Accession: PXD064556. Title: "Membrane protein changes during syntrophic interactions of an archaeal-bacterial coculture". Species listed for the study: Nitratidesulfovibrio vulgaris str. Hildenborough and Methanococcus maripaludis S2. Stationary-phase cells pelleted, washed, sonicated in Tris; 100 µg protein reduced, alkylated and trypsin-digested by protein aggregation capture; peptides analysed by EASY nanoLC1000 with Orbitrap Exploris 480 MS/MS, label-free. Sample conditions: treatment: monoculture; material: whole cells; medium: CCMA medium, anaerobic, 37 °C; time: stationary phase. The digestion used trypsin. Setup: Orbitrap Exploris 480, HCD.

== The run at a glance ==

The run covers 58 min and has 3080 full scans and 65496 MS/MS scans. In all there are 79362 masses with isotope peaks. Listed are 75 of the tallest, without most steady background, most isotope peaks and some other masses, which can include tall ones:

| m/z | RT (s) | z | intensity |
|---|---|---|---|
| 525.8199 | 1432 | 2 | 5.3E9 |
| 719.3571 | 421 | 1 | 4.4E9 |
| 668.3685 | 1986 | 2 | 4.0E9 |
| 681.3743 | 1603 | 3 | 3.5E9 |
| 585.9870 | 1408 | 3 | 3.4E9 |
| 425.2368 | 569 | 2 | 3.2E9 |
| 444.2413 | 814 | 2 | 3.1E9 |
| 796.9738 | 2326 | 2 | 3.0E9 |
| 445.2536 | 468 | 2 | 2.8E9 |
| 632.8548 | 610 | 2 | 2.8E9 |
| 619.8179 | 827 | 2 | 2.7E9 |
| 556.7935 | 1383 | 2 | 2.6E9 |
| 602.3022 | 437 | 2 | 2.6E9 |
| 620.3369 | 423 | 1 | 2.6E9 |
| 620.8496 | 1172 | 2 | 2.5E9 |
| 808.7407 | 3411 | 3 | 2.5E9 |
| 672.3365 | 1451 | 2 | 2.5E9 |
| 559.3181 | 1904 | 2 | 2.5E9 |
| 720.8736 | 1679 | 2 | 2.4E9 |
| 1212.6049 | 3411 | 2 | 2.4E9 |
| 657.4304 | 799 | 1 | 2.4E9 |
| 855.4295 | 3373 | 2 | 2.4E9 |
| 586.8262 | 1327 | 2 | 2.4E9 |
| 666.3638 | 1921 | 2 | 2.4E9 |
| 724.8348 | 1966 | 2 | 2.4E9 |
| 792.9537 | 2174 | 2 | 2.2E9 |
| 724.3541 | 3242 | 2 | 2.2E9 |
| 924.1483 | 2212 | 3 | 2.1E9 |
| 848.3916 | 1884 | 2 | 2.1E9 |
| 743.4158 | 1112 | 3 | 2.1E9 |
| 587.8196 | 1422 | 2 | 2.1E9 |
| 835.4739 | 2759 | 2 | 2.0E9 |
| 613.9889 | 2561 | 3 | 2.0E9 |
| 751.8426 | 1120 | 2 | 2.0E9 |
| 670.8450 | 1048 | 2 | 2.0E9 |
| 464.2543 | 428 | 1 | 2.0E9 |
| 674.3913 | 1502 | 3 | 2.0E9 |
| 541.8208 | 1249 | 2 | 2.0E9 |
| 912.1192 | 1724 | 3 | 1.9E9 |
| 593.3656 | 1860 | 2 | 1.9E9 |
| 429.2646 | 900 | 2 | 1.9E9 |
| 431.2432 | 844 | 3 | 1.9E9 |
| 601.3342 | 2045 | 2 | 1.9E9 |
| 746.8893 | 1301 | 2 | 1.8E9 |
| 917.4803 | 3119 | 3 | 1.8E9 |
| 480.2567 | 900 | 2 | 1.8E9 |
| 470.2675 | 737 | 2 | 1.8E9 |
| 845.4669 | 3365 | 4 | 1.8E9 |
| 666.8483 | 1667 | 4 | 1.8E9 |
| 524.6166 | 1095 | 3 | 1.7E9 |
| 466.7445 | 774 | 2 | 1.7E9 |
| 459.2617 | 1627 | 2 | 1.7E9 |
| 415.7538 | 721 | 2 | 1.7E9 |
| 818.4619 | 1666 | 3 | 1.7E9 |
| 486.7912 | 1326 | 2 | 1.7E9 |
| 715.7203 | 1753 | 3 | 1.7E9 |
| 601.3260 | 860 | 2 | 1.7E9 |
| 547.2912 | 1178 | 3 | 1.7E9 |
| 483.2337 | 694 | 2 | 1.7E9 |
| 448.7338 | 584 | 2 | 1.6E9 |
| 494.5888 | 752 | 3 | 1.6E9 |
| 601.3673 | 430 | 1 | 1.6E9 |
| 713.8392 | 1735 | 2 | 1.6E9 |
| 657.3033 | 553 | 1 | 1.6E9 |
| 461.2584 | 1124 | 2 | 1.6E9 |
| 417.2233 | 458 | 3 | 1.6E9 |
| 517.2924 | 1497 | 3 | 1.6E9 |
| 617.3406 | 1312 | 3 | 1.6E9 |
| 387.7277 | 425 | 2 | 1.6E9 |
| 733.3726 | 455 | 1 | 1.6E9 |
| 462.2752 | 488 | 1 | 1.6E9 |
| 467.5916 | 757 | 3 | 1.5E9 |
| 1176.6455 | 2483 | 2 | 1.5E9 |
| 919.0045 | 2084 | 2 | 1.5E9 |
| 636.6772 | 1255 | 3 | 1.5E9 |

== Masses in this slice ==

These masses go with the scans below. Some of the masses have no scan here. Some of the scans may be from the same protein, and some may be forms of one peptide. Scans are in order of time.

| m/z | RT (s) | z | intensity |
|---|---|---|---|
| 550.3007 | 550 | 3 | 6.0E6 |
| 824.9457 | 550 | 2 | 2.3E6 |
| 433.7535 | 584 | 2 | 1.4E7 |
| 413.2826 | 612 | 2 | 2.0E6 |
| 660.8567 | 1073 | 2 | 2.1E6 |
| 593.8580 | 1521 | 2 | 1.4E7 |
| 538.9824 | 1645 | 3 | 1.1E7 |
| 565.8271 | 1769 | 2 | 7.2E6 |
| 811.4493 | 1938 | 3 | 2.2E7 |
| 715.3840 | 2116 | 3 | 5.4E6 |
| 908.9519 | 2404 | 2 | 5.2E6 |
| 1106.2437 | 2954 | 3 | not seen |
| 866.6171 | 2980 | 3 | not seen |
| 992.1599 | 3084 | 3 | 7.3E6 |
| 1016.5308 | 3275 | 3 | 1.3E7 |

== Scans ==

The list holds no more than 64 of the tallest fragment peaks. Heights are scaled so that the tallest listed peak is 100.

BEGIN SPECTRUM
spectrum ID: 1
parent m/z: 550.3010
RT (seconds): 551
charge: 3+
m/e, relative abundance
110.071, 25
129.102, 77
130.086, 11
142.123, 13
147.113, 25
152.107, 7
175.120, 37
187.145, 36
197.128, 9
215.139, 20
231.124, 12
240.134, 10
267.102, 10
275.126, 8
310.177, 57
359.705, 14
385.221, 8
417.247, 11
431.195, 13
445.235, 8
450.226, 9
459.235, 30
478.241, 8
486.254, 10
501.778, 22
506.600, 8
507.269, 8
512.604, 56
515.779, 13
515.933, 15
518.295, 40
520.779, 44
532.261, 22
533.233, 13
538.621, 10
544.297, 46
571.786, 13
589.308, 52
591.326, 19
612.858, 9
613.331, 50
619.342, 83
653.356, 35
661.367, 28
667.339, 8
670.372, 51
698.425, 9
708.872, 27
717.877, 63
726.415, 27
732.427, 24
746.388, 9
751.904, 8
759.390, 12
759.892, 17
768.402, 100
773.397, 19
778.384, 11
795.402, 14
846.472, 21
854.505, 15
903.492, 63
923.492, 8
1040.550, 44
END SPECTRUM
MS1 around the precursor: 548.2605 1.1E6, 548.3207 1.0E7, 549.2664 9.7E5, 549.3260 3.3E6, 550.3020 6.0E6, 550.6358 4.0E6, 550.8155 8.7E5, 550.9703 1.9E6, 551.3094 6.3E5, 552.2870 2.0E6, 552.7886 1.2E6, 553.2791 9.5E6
Proposed peptide: LTEKHHGNITTLER
Conf.: confident
Alternatives: nothing close
Protein: Radical SAM core domain-containing protein (MMP0017, Q6M1A0)
Annotation:
imm(H)	110.071
y1	175.120
a2	187.145
b2-H2O	197.128
b2	215.139
internal-HH	275.126
y5^2	310.177
y3	417.247
b8-H2O^2	450.226
b8^2	459.235
b9-NH3^2	507.269
y13^3	512.604
b9^2	515.779
y4	518.295
y9^2	520.779
internal-EKHH	532.261
parent-H2O^3	544.297
y10^2	589.308
b5-H2O	591.326
y5	619.342
y11^2	653.356
y12-H2O^2	708.872
y12^2	717.877
y6	732.427
y13-H2O^2	759.390
y13-NH3^2	759.892
y13^2	768.402
y7	846.472
y8	903.492
y9	1040.550

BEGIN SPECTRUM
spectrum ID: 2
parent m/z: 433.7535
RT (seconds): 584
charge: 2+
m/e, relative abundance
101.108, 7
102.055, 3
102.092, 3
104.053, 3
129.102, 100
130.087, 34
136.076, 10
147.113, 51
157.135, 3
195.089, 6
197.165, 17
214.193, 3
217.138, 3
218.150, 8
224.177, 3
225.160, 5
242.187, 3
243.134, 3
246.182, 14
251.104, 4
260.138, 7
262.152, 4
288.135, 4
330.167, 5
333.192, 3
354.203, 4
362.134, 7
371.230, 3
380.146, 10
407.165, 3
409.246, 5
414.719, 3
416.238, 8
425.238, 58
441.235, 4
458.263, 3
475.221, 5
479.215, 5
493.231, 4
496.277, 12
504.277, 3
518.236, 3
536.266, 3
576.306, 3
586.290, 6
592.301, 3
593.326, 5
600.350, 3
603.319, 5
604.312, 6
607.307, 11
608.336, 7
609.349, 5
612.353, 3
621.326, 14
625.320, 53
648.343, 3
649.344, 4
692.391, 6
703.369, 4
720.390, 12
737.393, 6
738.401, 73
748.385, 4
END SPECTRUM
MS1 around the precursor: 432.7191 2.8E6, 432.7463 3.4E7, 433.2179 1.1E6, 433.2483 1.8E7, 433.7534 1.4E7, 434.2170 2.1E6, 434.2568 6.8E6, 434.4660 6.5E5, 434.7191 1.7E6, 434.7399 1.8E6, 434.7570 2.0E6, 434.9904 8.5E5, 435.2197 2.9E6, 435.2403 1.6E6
Proposed peptide: KIESYVK
Conf.: confident
Alternatives: nothing close
Protein: Radical SAM core domain-containing protein (MMP0017, Q6M1A0)
Annotation:
a1	101.108
imm(E)	102.055
y1-H2O	129.102
y1-NH3	130.087
imm(Y)	136.076
y1	147.113
a2	214.193
b2-H2O	224.177
b2-NH3	225.160
b2	242.187
internal-IE	243.134
y2	246.182
internal-SY	251.104
internal-IES	330.167
b3-NH3	354.203
internal-ESY-H2O	362.134
b3	371.230
internal-ESY	380.146
y3	409.246
parent-NH3^2	425.238
b4-NH3	441.235
b4	458.263
internal-ESYV	479.215
internal-IESY	493.231
y4	496.277
b5-H2O	603.319
y5-H2O	607.307
b5	621.326
y5	625.320
b6-NH3	703.369
b6	720.390
y6	738.401

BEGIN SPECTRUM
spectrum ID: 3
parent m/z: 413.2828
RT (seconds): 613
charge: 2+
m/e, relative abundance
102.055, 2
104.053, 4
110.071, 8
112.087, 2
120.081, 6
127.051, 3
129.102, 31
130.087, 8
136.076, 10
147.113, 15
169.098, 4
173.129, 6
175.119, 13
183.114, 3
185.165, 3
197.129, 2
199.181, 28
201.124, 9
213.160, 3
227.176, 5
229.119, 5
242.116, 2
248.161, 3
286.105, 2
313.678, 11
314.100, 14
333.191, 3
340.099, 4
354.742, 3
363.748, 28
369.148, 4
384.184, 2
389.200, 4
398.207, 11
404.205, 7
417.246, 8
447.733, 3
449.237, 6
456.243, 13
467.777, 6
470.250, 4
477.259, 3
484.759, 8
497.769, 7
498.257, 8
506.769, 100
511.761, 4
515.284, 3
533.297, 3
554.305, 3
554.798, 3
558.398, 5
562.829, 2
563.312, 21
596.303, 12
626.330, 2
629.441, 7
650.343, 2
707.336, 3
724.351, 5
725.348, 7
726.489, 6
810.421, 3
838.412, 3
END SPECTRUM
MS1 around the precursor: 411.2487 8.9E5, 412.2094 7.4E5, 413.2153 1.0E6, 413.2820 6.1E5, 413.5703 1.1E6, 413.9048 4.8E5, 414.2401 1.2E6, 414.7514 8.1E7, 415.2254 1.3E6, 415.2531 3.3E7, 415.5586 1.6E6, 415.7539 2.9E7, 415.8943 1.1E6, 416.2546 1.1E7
Proposed peptide: VPALVAKK
Conf.: leaning
Alternatives: nothing close
Protein: Transcription factor E (tfe, Q6M181), if the peptide is right
Annotation:
y1-H2O	129.102
y1-NH3	130.087
y1	147.113
b2	197.129
y7^2	363.748
y5	558.398
y6	629.441
y7	726.489

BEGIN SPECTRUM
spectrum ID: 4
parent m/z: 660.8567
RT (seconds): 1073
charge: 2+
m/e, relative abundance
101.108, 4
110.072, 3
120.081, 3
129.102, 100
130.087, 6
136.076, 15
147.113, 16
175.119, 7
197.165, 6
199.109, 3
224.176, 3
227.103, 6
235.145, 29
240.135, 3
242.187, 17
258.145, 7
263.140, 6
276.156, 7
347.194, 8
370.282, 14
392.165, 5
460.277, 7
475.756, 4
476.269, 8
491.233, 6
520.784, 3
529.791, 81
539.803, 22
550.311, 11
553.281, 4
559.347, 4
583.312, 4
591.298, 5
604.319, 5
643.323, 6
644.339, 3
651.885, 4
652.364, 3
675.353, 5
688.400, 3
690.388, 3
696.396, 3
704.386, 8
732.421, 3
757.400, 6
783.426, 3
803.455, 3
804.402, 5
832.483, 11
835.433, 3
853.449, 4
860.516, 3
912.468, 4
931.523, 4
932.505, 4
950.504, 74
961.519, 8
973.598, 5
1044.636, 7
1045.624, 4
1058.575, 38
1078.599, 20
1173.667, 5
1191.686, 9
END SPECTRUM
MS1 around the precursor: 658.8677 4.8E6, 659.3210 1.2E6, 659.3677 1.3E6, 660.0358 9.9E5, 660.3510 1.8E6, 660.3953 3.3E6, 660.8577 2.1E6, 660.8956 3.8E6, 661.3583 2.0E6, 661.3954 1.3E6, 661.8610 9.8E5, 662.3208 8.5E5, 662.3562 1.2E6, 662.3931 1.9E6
Proposed peptide: YVPEKIDISEK
Conf.: confident
Alternatives: nothing close
Protein: Radical SAM core domain-containing protein (MMP0017, Q6M1A0)
Annotation:
imm(K)	101.108
y1-H2O	129.102
y1-NH3	130.087
imm(Y)	136.076
y1	147.113
a2	235.145
y2-H2O	258.145
b2	263.140
y2	276.156
y4	476.269
y9-H2O^2	520.784
y9^2	529.791
internal-PEKID	583.312
y5	591.298
internal-PEKIDI	696.396
y6	704.386
y7	832.483
y8	961.519
y9	1058.575
Likely interfering peptide: KLKPYMVLAEK, 2+, precursor 660.39. Ions: b2 242.187, y3 347.194, b3 370.282, y4 460.277, y5 559.347, y6 690.388, y7 853.449, y8 950.504, b8 973.598, b9 1044.636, y9 1078.599, b10 1173.667, y10 1191.686

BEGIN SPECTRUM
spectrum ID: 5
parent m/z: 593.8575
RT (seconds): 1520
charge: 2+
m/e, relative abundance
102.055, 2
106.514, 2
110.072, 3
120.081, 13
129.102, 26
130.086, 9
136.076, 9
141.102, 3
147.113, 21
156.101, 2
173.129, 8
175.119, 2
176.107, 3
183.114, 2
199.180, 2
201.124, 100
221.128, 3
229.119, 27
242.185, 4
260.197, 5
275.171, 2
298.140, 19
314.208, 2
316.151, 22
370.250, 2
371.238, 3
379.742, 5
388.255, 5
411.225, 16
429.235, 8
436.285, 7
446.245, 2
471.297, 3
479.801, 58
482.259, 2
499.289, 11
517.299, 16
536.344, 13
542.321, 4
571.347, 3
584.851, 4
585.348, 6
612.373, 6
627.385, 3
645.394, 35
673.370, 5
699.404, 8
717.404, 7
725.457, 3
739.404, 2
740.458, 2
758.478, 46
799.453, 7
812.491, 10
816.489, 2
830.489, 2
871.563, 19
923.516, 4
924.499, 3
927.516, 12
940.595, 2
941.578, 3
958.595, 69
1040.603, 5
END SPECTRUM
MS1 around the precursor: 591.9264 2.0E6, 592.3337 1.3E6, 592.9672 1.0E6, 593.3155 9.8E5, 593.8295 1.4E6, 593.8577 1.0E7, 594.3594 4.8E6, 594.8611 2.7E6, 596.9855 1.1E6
Proposed peptide: DISLLKEQIK
Conf.: confident
Alternatives: nothing close
Protein: Transcription factor E (tfe, Q6M181)
Annotation:
imm(E)	102.055
y1-H2O	129.102
y1-NH3	130.086
y1	147.113
a2	201.124
b2	229.119
y2-H2O	242.185
y2	260.197
b3-H2O	298.140
internal-ISL	314.208
b3	316.151
y6^2	379.742
y3	388.255
b4-H2O	411.225
b4	429.235
y7^2	436.285
y8^2	479.801
y4-H2O	499.289
y4	517.299
y9^2	536.344
b5	542.321
parent-H2O^2	584.851
parent-NH3^2	585.348
y5-H2O	627.385
y5	645.394
y6	758.478
b7	799.453
y7	871.563
b8	927.516
y8	958.595
b9	1040.603

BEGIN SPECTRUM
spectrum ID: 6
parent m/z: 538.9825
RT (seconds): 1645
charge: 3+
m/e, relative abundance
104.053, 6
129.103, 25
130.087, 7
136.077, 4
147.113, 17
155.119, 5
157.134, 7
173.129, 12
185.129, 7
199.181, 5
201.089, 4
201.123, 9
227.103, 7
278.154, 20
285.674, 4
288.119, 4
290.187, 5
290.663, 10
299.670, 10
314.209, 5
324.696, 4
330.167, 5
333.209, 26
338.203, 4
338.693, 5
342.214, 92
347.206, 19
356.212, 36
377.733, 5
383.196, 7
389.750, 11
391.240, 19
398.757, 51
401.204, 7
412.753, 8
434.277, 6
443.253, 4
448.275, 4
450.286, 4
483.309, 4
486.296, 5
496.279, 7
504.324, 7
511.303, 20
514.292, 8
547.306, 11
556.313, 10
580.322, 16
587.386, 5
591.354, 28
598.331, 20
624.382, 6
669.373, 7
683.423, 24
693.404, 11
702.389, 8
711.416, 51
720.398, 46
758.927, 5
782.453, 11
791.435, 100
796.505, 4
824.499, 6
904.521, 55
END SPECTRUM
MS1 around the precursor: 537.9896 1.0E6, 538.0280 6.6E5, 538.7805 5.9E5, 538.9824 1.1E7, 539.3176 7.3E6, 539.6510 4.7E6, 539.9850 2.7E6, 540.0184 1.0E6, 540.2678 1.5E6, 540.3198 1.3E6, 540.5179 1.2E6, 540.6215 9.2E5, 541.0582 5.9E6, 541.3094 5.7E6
Proposed peptide: RKPESILAESILMK
Conf.: fairly confident
Alternatives: RKPESILAESIIMK, doubtful
Protein: Radical SAM core domain-containing protein (MMP0017, Q6M1A0)
Annotation for the first candidate:
imm(M)	104.053
y1-H2O	129.103
y1-NH3	130.087
y1	147.113
internal-LA-CO	157.134
internal-SI-CO	173.129
internal-LA	185.129
internal-AE	201.089
internal-SI	201.123
internal-PE	227.103
y2	278.154
internal-AES	288.119
b5-H2O^2	290.663
b5^2	299.670
internal-SIL	314.209
internal-ESI	330.167
b6-H2O^2	347.206
b6^2	356.212
y3	391.240
internal-LAES	401.204
b7^2	412.753
internal-ESIL	443.253
b8^2	448.275
a4	483.309
y4	504.324
b4	511.303
b10-H2O^2	547.306
b10^2	556.313
b5-H2O	580.322
y5	591.354
b5	598.331
a6	683.423
b6-H2O	693.404
y6-H2O	702.389
b6	711.416
y6	720.398
y7	791.435
a7	796.505
b7	824.499
y8	904.521

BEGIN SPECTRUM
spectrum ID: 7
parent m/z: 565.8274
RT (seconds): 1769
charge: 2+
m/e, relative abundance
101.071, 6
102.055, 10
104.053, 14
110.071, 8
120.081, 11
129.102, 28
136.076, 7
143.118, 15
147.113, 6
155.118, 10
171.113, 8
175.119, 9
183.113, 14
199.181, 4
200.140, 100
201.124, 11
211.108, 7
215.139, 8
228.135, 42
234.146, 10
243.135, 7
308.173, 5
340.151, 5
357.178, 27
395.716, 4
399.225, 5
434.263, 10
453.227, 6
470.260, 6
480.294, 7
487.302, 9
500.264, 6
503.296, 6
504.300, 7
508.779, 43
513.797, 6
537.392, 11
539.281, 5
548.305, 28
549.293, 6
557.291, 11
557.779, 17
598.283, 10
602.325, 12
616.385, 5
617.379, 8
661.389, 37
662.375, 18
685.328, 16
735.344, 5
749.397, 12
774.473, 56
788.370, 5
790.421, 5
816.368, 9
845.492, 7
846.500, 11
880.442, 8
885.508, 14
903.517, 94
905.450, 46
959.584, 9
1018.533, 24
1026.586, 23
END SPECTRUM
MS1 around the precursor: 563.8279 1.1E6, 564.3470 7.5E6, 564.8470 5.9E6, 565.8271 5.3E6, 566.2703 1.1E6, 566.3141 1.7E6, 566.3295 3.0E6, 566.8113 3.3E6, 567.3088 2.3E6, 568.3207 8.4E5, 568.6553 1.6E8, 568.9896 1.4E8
Proposed peptide: NLELINSLSK
Conf.: confident
Alternatives: nothing close
Protein: Radical SAM core domain-containing protein (MMP0017, Q6M1A0)
Annotation:
imm(E)	102.055
y1-H2O	129.102
y1	147.113
internal-SL-H2O	183.113
a2	200.140
internal-SL	201.124
b2-NH3	211.108
internal-LE-CO	215.139
b2	228.135
y2	234.146
internal-LE	243.135
b3-NH3	340.151
b3	357.178
y4	434.263
b4	470.260
y5	548.305
y6	661.389
y7	774.473
y8-H2O	885.508
y8	903.517

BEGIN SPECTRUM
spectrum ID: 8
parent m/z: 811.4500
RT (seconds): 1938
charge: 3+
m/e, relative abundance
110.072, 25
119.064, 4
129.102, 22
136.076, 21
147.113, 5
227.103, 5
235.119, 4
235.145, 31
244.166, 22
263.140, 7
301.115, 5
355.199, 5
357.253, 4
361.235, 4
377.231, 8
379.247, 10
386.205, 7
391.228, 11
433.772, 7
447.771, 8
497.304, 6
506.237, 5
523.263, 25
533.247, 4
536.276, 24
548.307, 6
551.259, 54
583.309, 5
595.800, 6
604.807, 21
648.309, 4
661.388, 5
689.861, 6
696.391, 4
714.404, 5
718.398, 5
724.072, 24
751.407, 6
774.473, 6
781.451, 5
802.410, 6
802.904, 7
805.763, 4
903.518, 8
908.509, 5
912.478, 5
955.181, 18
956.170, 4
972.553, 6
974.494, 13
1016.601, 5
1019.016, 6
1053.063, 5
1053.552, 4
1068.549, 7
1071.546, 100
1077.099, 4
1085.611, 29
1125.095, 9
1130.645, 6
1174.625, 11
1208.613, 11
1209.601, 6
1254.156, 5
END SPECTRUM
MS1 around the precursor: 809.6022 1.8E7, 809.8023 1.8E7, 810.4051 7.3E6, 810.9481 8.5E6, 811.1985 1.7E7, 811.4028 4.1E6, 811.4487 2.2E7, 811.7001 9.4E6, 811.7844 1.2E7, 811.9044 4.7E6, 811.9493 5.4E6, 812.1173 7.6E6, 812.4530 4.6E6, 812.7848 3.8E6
Against scan 4, this peptide measures about 1111.63 Da heavier. Shared peaks include scan 4's b2 and y1. Shifted by that mass, divided by the ion's charge: that scan's y9^2 to 1085.611 (y19^2 here).
Proposed peptide: YVPEKIDISEKNLELINSLSK
Conf.: confident
Alternatives: nothing close
Protein: Radical SAM core domain-containing protein (MMP0017, Q6M1A0)
Annotation:
y1-H2O	129.102
imm(Y)	136.076
y1	147.113
a2	235.145
b2	263.140
internal-PEK	355.199
y5	548.307
internal-PEKID	583.309
y6	661.388
internal-PEKIDI	696.391
y19^3	724.072
y7	774.473
y8	903.518
y16^2	908.509
y17^2	972.553
y9	1016.601
y19-NH3^2	1077.099
y19^2	1085.611
y10	1130.645
Likely interfering peptide: KIHPPAHIVIVSERHEPYFYLLEDLPK, 4+, precursor 810.95. Ions: y2 244.166, y3 357.253, b3 379.247, y6 714.404, b7 781.451

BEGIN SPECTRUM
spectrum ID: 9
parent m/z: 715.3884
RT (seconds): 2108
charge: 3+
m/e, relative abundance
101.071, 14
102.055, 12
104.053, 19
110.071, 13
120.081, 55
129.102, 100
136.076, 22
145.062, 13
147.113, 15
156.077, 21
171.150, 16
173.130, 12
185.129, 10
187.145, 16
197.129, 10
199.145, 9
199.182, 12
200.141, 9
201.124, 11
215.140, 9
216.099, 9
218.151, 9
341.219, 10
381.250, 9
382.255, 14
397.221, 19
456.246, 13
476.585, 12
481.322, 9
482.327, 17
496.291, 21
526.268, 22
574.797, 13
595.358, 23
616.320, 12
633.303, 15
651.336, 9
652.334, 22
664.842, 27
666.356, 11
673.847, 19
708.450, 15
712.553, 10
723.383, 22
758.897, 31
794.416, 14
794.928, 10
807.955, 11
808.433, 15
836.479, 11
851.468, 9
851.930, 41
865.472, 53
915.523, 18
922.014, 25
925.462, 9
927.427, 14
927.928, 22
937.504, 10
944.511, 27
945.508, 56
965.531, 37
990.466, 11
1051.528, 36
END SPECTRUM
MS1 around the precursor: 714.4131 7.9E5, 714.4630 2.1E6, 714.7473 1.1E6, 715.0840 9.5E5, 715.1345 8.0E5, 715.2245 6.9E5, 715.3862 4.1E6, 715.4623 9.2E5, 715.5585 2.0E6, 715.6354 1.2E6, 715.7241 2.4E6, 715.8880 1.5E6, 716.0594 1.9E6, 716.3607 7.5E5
Proposed peptide: no reliable match

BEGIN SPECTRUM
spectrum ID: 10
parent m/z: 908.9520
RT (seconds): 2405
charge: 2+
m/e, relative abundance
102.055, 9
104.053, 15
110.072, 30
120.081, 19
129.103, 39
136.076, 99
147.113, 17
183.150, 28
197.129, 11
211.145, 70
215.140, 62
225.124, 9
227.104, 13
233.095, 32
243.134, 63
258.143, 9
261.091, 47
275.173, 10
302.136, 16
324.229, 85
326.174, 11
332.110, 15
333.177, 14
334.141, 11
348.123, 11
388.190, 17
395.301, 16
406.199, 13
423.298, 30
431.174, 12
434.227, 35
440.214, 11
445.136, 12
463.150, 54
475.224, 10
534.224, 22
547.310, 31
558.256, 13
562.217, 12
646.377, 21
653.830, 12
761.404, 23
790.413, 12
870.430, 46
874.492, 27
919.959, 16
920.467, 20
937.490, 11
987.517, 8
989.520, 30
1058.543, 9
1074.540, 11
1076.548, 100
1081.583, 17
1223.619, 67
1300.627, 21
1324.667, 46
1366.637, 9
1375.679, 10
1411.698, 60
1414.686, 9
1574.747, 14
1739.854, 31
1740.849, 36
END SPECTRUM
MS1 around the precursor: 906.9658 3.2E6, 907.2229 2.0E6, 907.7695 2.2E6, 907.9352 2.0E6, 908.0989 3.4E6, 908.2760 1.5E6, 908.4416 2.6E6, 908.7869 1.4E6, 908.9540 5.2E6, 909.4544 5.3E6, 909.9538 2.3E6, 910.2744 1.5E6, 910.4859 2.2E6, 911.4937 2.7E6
Proposed peptide: ELYSTFSDLDVLTGEK
Conf.: confident
Alternatives: nothing close
Protein: Radical SAM core domain-containing protein (MMP0017, Q6M1A0)
Annotation:
a1	102.055
imm(F)	120.081
y1-H2O	129.103
imm(Y)	136.076
y1	147.113
a2	215.140
b2-H2O	225.124
b2	243.134
y2-H2O	258.143
y3	333.177
b3-H2O	388.190
b3	406.199
y4	434.227
b4-H2O	475.224
y5	547.310
y6	646.377
y12-H2O^2	653.830
y7	761.404
y8	874.492
y9	989.520
y10-H2O	1058.543
y10	1076.548
y11	1223.619
y12	1324.667
y13	1411.698
Likely interfering peptide: MESDVPLIVPEVNPEHFGMLDVQK, 3+, precursor 908.46. Ions: b2 261.091, y2 275.173, b3 348.123, b4 463.150, b5 562.217, y7 790.413, y8 937.490, y9 1074.540, y12 1414.686, y15 1739.854

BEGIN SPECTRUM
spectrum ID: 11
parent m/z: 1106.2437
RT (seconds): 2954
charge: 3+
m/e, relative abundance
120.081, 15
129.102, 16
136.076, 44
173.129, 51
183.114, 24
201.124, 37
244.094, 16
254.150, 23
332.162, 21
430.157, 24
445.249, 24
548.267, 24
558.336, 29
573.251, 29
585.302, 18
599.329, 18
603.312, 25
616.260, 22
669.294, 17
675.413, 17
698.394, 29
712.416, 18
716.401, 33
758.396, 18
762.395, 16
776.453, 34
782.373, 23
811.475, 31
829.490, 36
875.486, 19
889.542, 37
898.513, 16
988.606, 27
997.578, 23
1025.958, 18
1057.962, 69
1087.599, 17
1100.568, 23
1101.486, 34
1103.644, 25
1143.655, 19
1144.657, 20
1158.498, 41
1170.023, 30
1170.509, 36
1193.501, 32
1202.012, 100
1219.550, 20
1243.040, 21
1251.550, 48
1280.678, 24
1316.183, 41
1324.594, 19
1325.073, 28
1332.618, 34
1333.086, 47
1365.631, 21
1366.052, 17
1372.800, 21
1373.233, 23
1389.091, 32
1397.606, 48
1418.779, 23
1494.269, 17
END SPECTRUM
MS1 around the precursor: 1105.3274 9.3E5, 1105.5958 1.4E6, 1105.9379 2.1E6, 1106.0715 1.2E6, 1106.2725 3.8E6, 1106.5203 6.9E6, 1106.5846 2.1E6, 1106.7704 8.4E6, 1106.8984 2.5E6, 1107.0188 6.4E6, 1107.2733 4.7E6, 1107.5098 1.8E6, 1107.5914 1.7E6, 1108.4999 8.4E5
Proposed peptide: TVENEIASTGRELYSTFSDLDVLTGEKTLK
Conf.: fairly confident
Alternatives: nothing close
Protein: Radical SAM core domain-containing protein (MMP0017, Q6M1A0)
Annotation:
imm(F)	120.081
y1-H2O	129.102
imm(Y)	136.076
a2	173.129
b2-H2O	183.114
b2	201.124
b5	573.251
y6	675.413
y7	776.453
y8	889.542
y9	988.606
parent-NH3^3	1100.568
y10	1103.644
y23^2	1280.678
y24^2	1316.183
y13	1418.779
y27^2	1494.269

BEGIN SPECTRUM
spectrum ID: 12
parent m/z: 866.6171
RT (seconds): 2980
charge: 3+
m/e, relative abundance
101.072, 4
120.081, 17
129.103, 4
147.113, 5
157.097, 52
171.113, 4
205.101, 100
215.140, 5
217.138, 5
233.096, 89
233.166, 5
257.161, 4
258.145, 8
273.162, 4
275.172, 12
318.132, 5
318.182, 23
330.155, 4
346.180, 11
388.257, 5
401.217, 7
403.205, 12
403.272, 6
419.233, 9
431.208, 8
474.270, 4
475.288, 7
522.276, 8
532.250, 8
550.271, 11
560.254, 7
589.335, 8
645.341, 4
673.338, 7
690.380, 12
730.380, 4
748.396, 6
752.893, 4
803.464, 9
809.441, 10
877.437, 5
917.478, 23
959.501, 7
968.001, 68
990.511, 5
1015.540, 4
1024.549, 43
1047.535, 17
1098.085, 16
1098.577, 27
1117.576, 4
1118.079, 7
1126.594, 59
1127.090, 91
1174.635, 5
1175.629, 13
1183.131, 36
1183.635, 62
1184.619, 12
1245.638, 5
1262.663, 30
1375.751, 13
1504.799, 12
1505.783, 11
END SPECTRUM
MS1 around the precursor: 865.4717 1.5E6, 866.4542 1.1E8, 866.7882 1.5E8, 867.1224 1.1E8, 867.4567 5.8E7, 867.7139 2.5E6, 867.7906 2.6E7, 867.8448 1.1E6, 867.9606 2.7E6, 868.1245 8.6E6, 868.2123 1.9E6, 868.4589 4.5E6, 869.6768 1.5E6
Proposed peptide: no reliable match

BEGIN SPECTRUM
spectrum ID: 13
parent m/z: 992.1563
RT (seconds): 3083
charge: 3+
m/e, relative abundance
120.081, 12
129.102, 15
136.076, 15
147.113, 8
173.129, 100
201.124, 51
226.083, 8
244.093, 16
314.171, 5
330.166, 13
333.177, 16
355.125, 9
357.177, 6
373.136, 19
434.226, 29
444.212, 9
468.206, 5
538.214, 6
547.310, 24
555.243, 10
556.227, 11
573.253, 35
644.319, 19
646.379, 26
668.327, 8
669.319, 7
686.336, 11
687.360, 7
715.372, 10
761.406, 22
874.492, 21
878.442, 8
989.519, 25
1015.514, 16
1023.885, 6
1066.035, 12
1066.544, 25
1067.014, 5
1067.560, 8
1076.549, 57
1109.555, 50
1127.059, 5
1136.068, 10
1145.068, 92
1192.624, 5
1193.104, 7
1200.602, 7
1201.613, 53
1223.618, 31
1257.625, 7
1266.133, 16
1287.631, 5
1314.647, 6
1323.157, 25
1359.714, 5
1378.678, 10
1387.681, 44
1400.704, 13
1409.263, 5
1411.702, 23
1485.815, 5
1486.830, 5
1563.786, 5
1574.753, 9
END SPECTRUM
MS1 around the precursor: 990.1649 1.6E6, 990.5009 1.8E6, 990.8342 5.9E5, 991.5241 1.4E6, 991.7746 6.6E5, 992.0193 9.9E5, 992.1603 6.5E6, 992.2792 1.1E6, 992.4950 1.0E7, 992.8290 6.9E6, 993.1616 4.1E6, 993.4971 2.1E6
Compared with scan 11, this peptide measures about 342.26 Da lighter. Shared peaks include that scan's b2 and b5. Shifted by that mass, divided by the ion's charge: scan 11's y23^2 to 1109.555 (y20^2 here), y24^2 to 1145.068 (y21^2 here), y27^2 to 1323.157 (y24^2 here).
Proposed peptide: TVENEIASTGRELYSTFSDLDVLTGEK
Conf.: confident
Alternatives: nothing close
Protein: Radical SAM core domain-containing protein (MMP0017, Q6M1A0)
Annotation:
imm(F)	120.081
y1-H2O	129.102
imm(Y)	136.076
y1	147.113
a2	173.129
b2	201.124
internal-EN-H2O	226.083
internal-EN	244.093
internal-EIA	314.171
b3	330.166
y3	333.177
internal-ENE-H2O	355.125
internal-NEI	357.177
internal-ENE	373.136
y4	434.226
b4	444.212
y5	547.310
b5-H2O	555.243
b5-NH3	556.227
b5	573.253
b12^2	644.319
y6	646.379
b6-H2O	668.327
b6	686.336
y7	761.406
y8	874.492
y9	989.519
y18^2	1015.514
y19^2	1066.035
y19^2 isotope	1066.544
y10	1076.549
y20^2	1109.555
y21-H2O^2	1136.068
y21^2	1145.068
y22-NH3^2	1193.104
y22^2	1201.613
y11	1223.618
y23-NH3^2	1257.625
y23^2	1266.133
b12	1287.631
y24-NH3^2	1314.647
y24^2	1323.157
y25-H2O^2	1378.678
y25^2	1387.681
b13	1400.704
y13	1411.702
y14	1574.753

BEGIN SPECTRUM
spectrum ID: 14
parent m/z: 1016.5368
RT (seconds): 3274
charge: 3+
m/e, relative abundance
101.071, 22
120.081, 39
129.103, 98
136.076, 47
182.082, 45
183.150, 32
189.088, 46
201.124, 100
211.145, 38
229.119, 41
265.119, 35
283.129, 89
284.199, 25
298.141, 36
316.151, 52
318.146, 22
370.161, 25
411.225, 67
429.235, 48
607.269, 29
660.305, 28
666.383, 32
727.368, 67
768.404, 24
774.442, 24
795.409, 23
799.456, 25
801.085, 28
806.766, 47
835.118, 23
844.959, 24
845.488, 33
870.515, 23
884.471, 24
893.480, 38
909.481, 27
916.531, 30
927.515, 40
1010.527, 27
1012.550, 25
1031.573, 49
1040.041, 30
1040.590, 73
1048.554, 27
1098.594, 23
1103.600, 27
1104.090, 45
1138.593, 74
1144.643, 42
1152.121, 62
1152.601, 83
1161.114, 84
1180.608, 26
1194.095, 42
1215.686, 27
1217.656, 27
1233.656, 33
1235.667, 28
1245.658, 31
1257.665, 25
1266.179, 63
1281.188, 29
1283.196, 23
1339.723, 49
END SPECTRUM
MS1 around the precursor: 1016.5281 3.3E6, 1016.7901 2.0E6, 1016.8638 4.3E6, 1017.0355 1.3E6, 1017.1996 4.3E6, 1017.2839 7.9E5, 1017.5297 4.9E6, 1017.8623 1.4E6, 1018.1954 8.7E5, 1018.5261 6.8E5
Relative to scan 5, the neutral mass is about 1860.89 Da heavier. Recurring here: that scan's b2, b3, b4, b7, b8 and b9.
Proposed peptide: DISLLKEQIKYLEDEFNKNPLFSTY
Conf.: fairly confident
Alternatives: nothing close
Protein: Transcription factor E (tfe, Q6M181)
Annotation:
imm(Q)	101.071
imm(F)	120.081
imm(Y)	136.076
y1	182.082
internal-PL-CO	183.150
internal-ST	189.088
a2	201.124
internal-PL	211.145
b2	229.119
y2-H2O	265.119
y2	283.129
b3-H2O	298.141
b3	316.151
y3	370.161
b4-H2O	411.225
b4	429.235
b11^2	666.383
y6	727.368
b7	799.456
b14^2	844.959
b15^2	909.481
b8	927.515
parent-H2O^3	1010.527
b17^2	1040.041
b9	1040.590
b18^2	1104.090
b19-NH3^2	1152.601
b19^2	1161.114
b21-NH3^2	1257.665
b21^2	1266.179
b22^2	1339.723

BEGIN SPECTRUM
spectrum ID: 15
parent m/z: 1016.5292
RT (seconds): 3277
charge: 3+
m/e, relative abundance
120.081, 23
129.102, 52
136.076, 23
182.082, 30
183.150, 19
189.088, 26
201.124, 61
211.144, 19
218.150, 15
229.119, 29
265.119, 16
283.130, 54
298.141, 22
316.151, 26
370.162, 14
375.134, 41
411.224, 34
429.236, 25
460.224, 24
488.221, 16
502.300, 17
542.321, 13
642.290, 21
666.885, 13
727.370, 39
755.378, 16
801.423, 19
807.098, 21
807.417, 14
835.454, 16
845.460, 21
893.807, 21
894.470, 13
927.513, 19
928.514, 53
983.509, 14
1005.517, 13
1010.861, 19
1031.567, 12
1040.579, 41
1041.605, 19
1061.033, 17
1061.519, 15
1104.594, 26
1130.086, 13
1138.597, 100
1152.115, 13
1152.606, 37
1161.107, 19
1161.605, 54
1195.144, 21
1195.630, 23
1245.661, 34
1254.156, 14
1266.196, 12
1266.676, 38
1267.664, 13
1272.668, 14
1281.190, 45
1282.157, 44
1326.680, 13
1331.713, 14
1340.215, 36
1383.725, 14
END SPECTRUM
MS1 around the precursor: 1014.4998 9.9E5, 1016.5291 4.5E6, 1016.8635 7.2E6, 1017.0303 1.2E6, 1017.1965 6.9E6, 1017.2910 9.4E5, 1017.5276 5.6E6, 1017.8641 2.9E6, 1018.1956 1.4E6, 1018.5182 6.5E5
Same precursor as scan 14 and at about the same time. Shared peaks include that scan's b3, b4, b8, b19^2, y1, y2, y3 and y6.
Proposed peptide: DISLLKEQIKYLEDEFNKNPLFSTY
Conf.: fairly confident
Alternatives: nothing close
Protein: Transcription factor E (tfe, Q6M181)
Annotation:
imm(F)	120.081
imm(Y)	136.076
y1	182.082
a2	201.124
b2	229.119
y2-H2O	265.119
y2	283.130
b3-H2O	298.141
b3	316.151
y3	370.162
b4-H2O	411.224
b4	429.236
b5	542.321
y6	727.370
b8	927.513
parent-NH3^3	1010.861
y17^2	1061.033
b19^2	1161.107

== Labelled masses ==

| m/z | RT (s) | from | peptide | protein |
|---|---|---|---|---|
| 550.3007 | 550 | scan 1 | LTEKHHGNITTLER | Radical SAM core domain-containing protein (Q6M1A0) |
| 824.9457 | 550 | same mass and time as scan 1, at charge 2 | LTEKHHGNITTLER | Radical SAM core domain-containing protein (Q6M1A0) |
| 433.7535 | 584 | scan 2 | KIESYVK | Radical SAM core domain-containing protein (Q6M1A0) |
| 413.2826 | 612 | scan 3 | VPALVAKK (uncertain) | tfe, if the peptide is right |
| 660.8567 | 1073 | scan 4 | YVPEKIDISEK | Radical SAM core domain-containing protein (Q6M1A0) |
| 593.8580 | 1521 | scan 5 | DISLLKEQIK | tfe |
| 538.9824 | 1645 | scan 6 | RKPESILAESILMK | Radical SAM core domain-containing protein (Q6M1A0) |
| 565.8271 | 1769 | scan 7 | NLELINSLSK | Radical SAM core domain-containing protein (Q6M1A0) |
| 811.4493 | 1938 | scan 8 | YVPEKIDISEKNLELINSLSK | Radical SAM core domain-containing protein (Q6M1A0) |
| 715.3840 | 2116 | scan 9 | unknown | - |
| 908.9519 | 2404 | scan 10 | ELYSTFSDLDVLTGEK | Radical SAM core domain-containing protein (Q6M1A0) |
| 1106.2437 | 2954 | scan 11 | TVENEIASTGRELYSTFSDLDVLTGEKTLK | Radical SAM core domain-containing protein (Q6M1A0) |
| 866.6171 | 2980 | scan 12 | unknown | - |
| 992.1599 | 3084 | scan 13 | TVENEIASTGRELYSTFSDLDVLTGEK | Radical SAM core domain-containing protein (Q6M1A0) |
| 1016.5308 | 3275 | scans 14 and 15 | DISLLKEQIKYLEDEFNKNPLFSTY | tfe |

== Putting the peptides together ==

- Scans 1, 2, 4, 6, 7, 8, 10, 11 and 13: 9 peptides of Radical SAM core domain-containing protein (MMP0017, Q6M1A0). These scans cover residues 16-29, 63-76, 278-307, 311-331 and 336-342 of its 350 residues.
- Scans 5, 14 and 15: 2 peptides of Transcription factor E (tfe, Q6M181). These scans cover residues 151-175 of its 175 residues. Scan 3 may belong here too.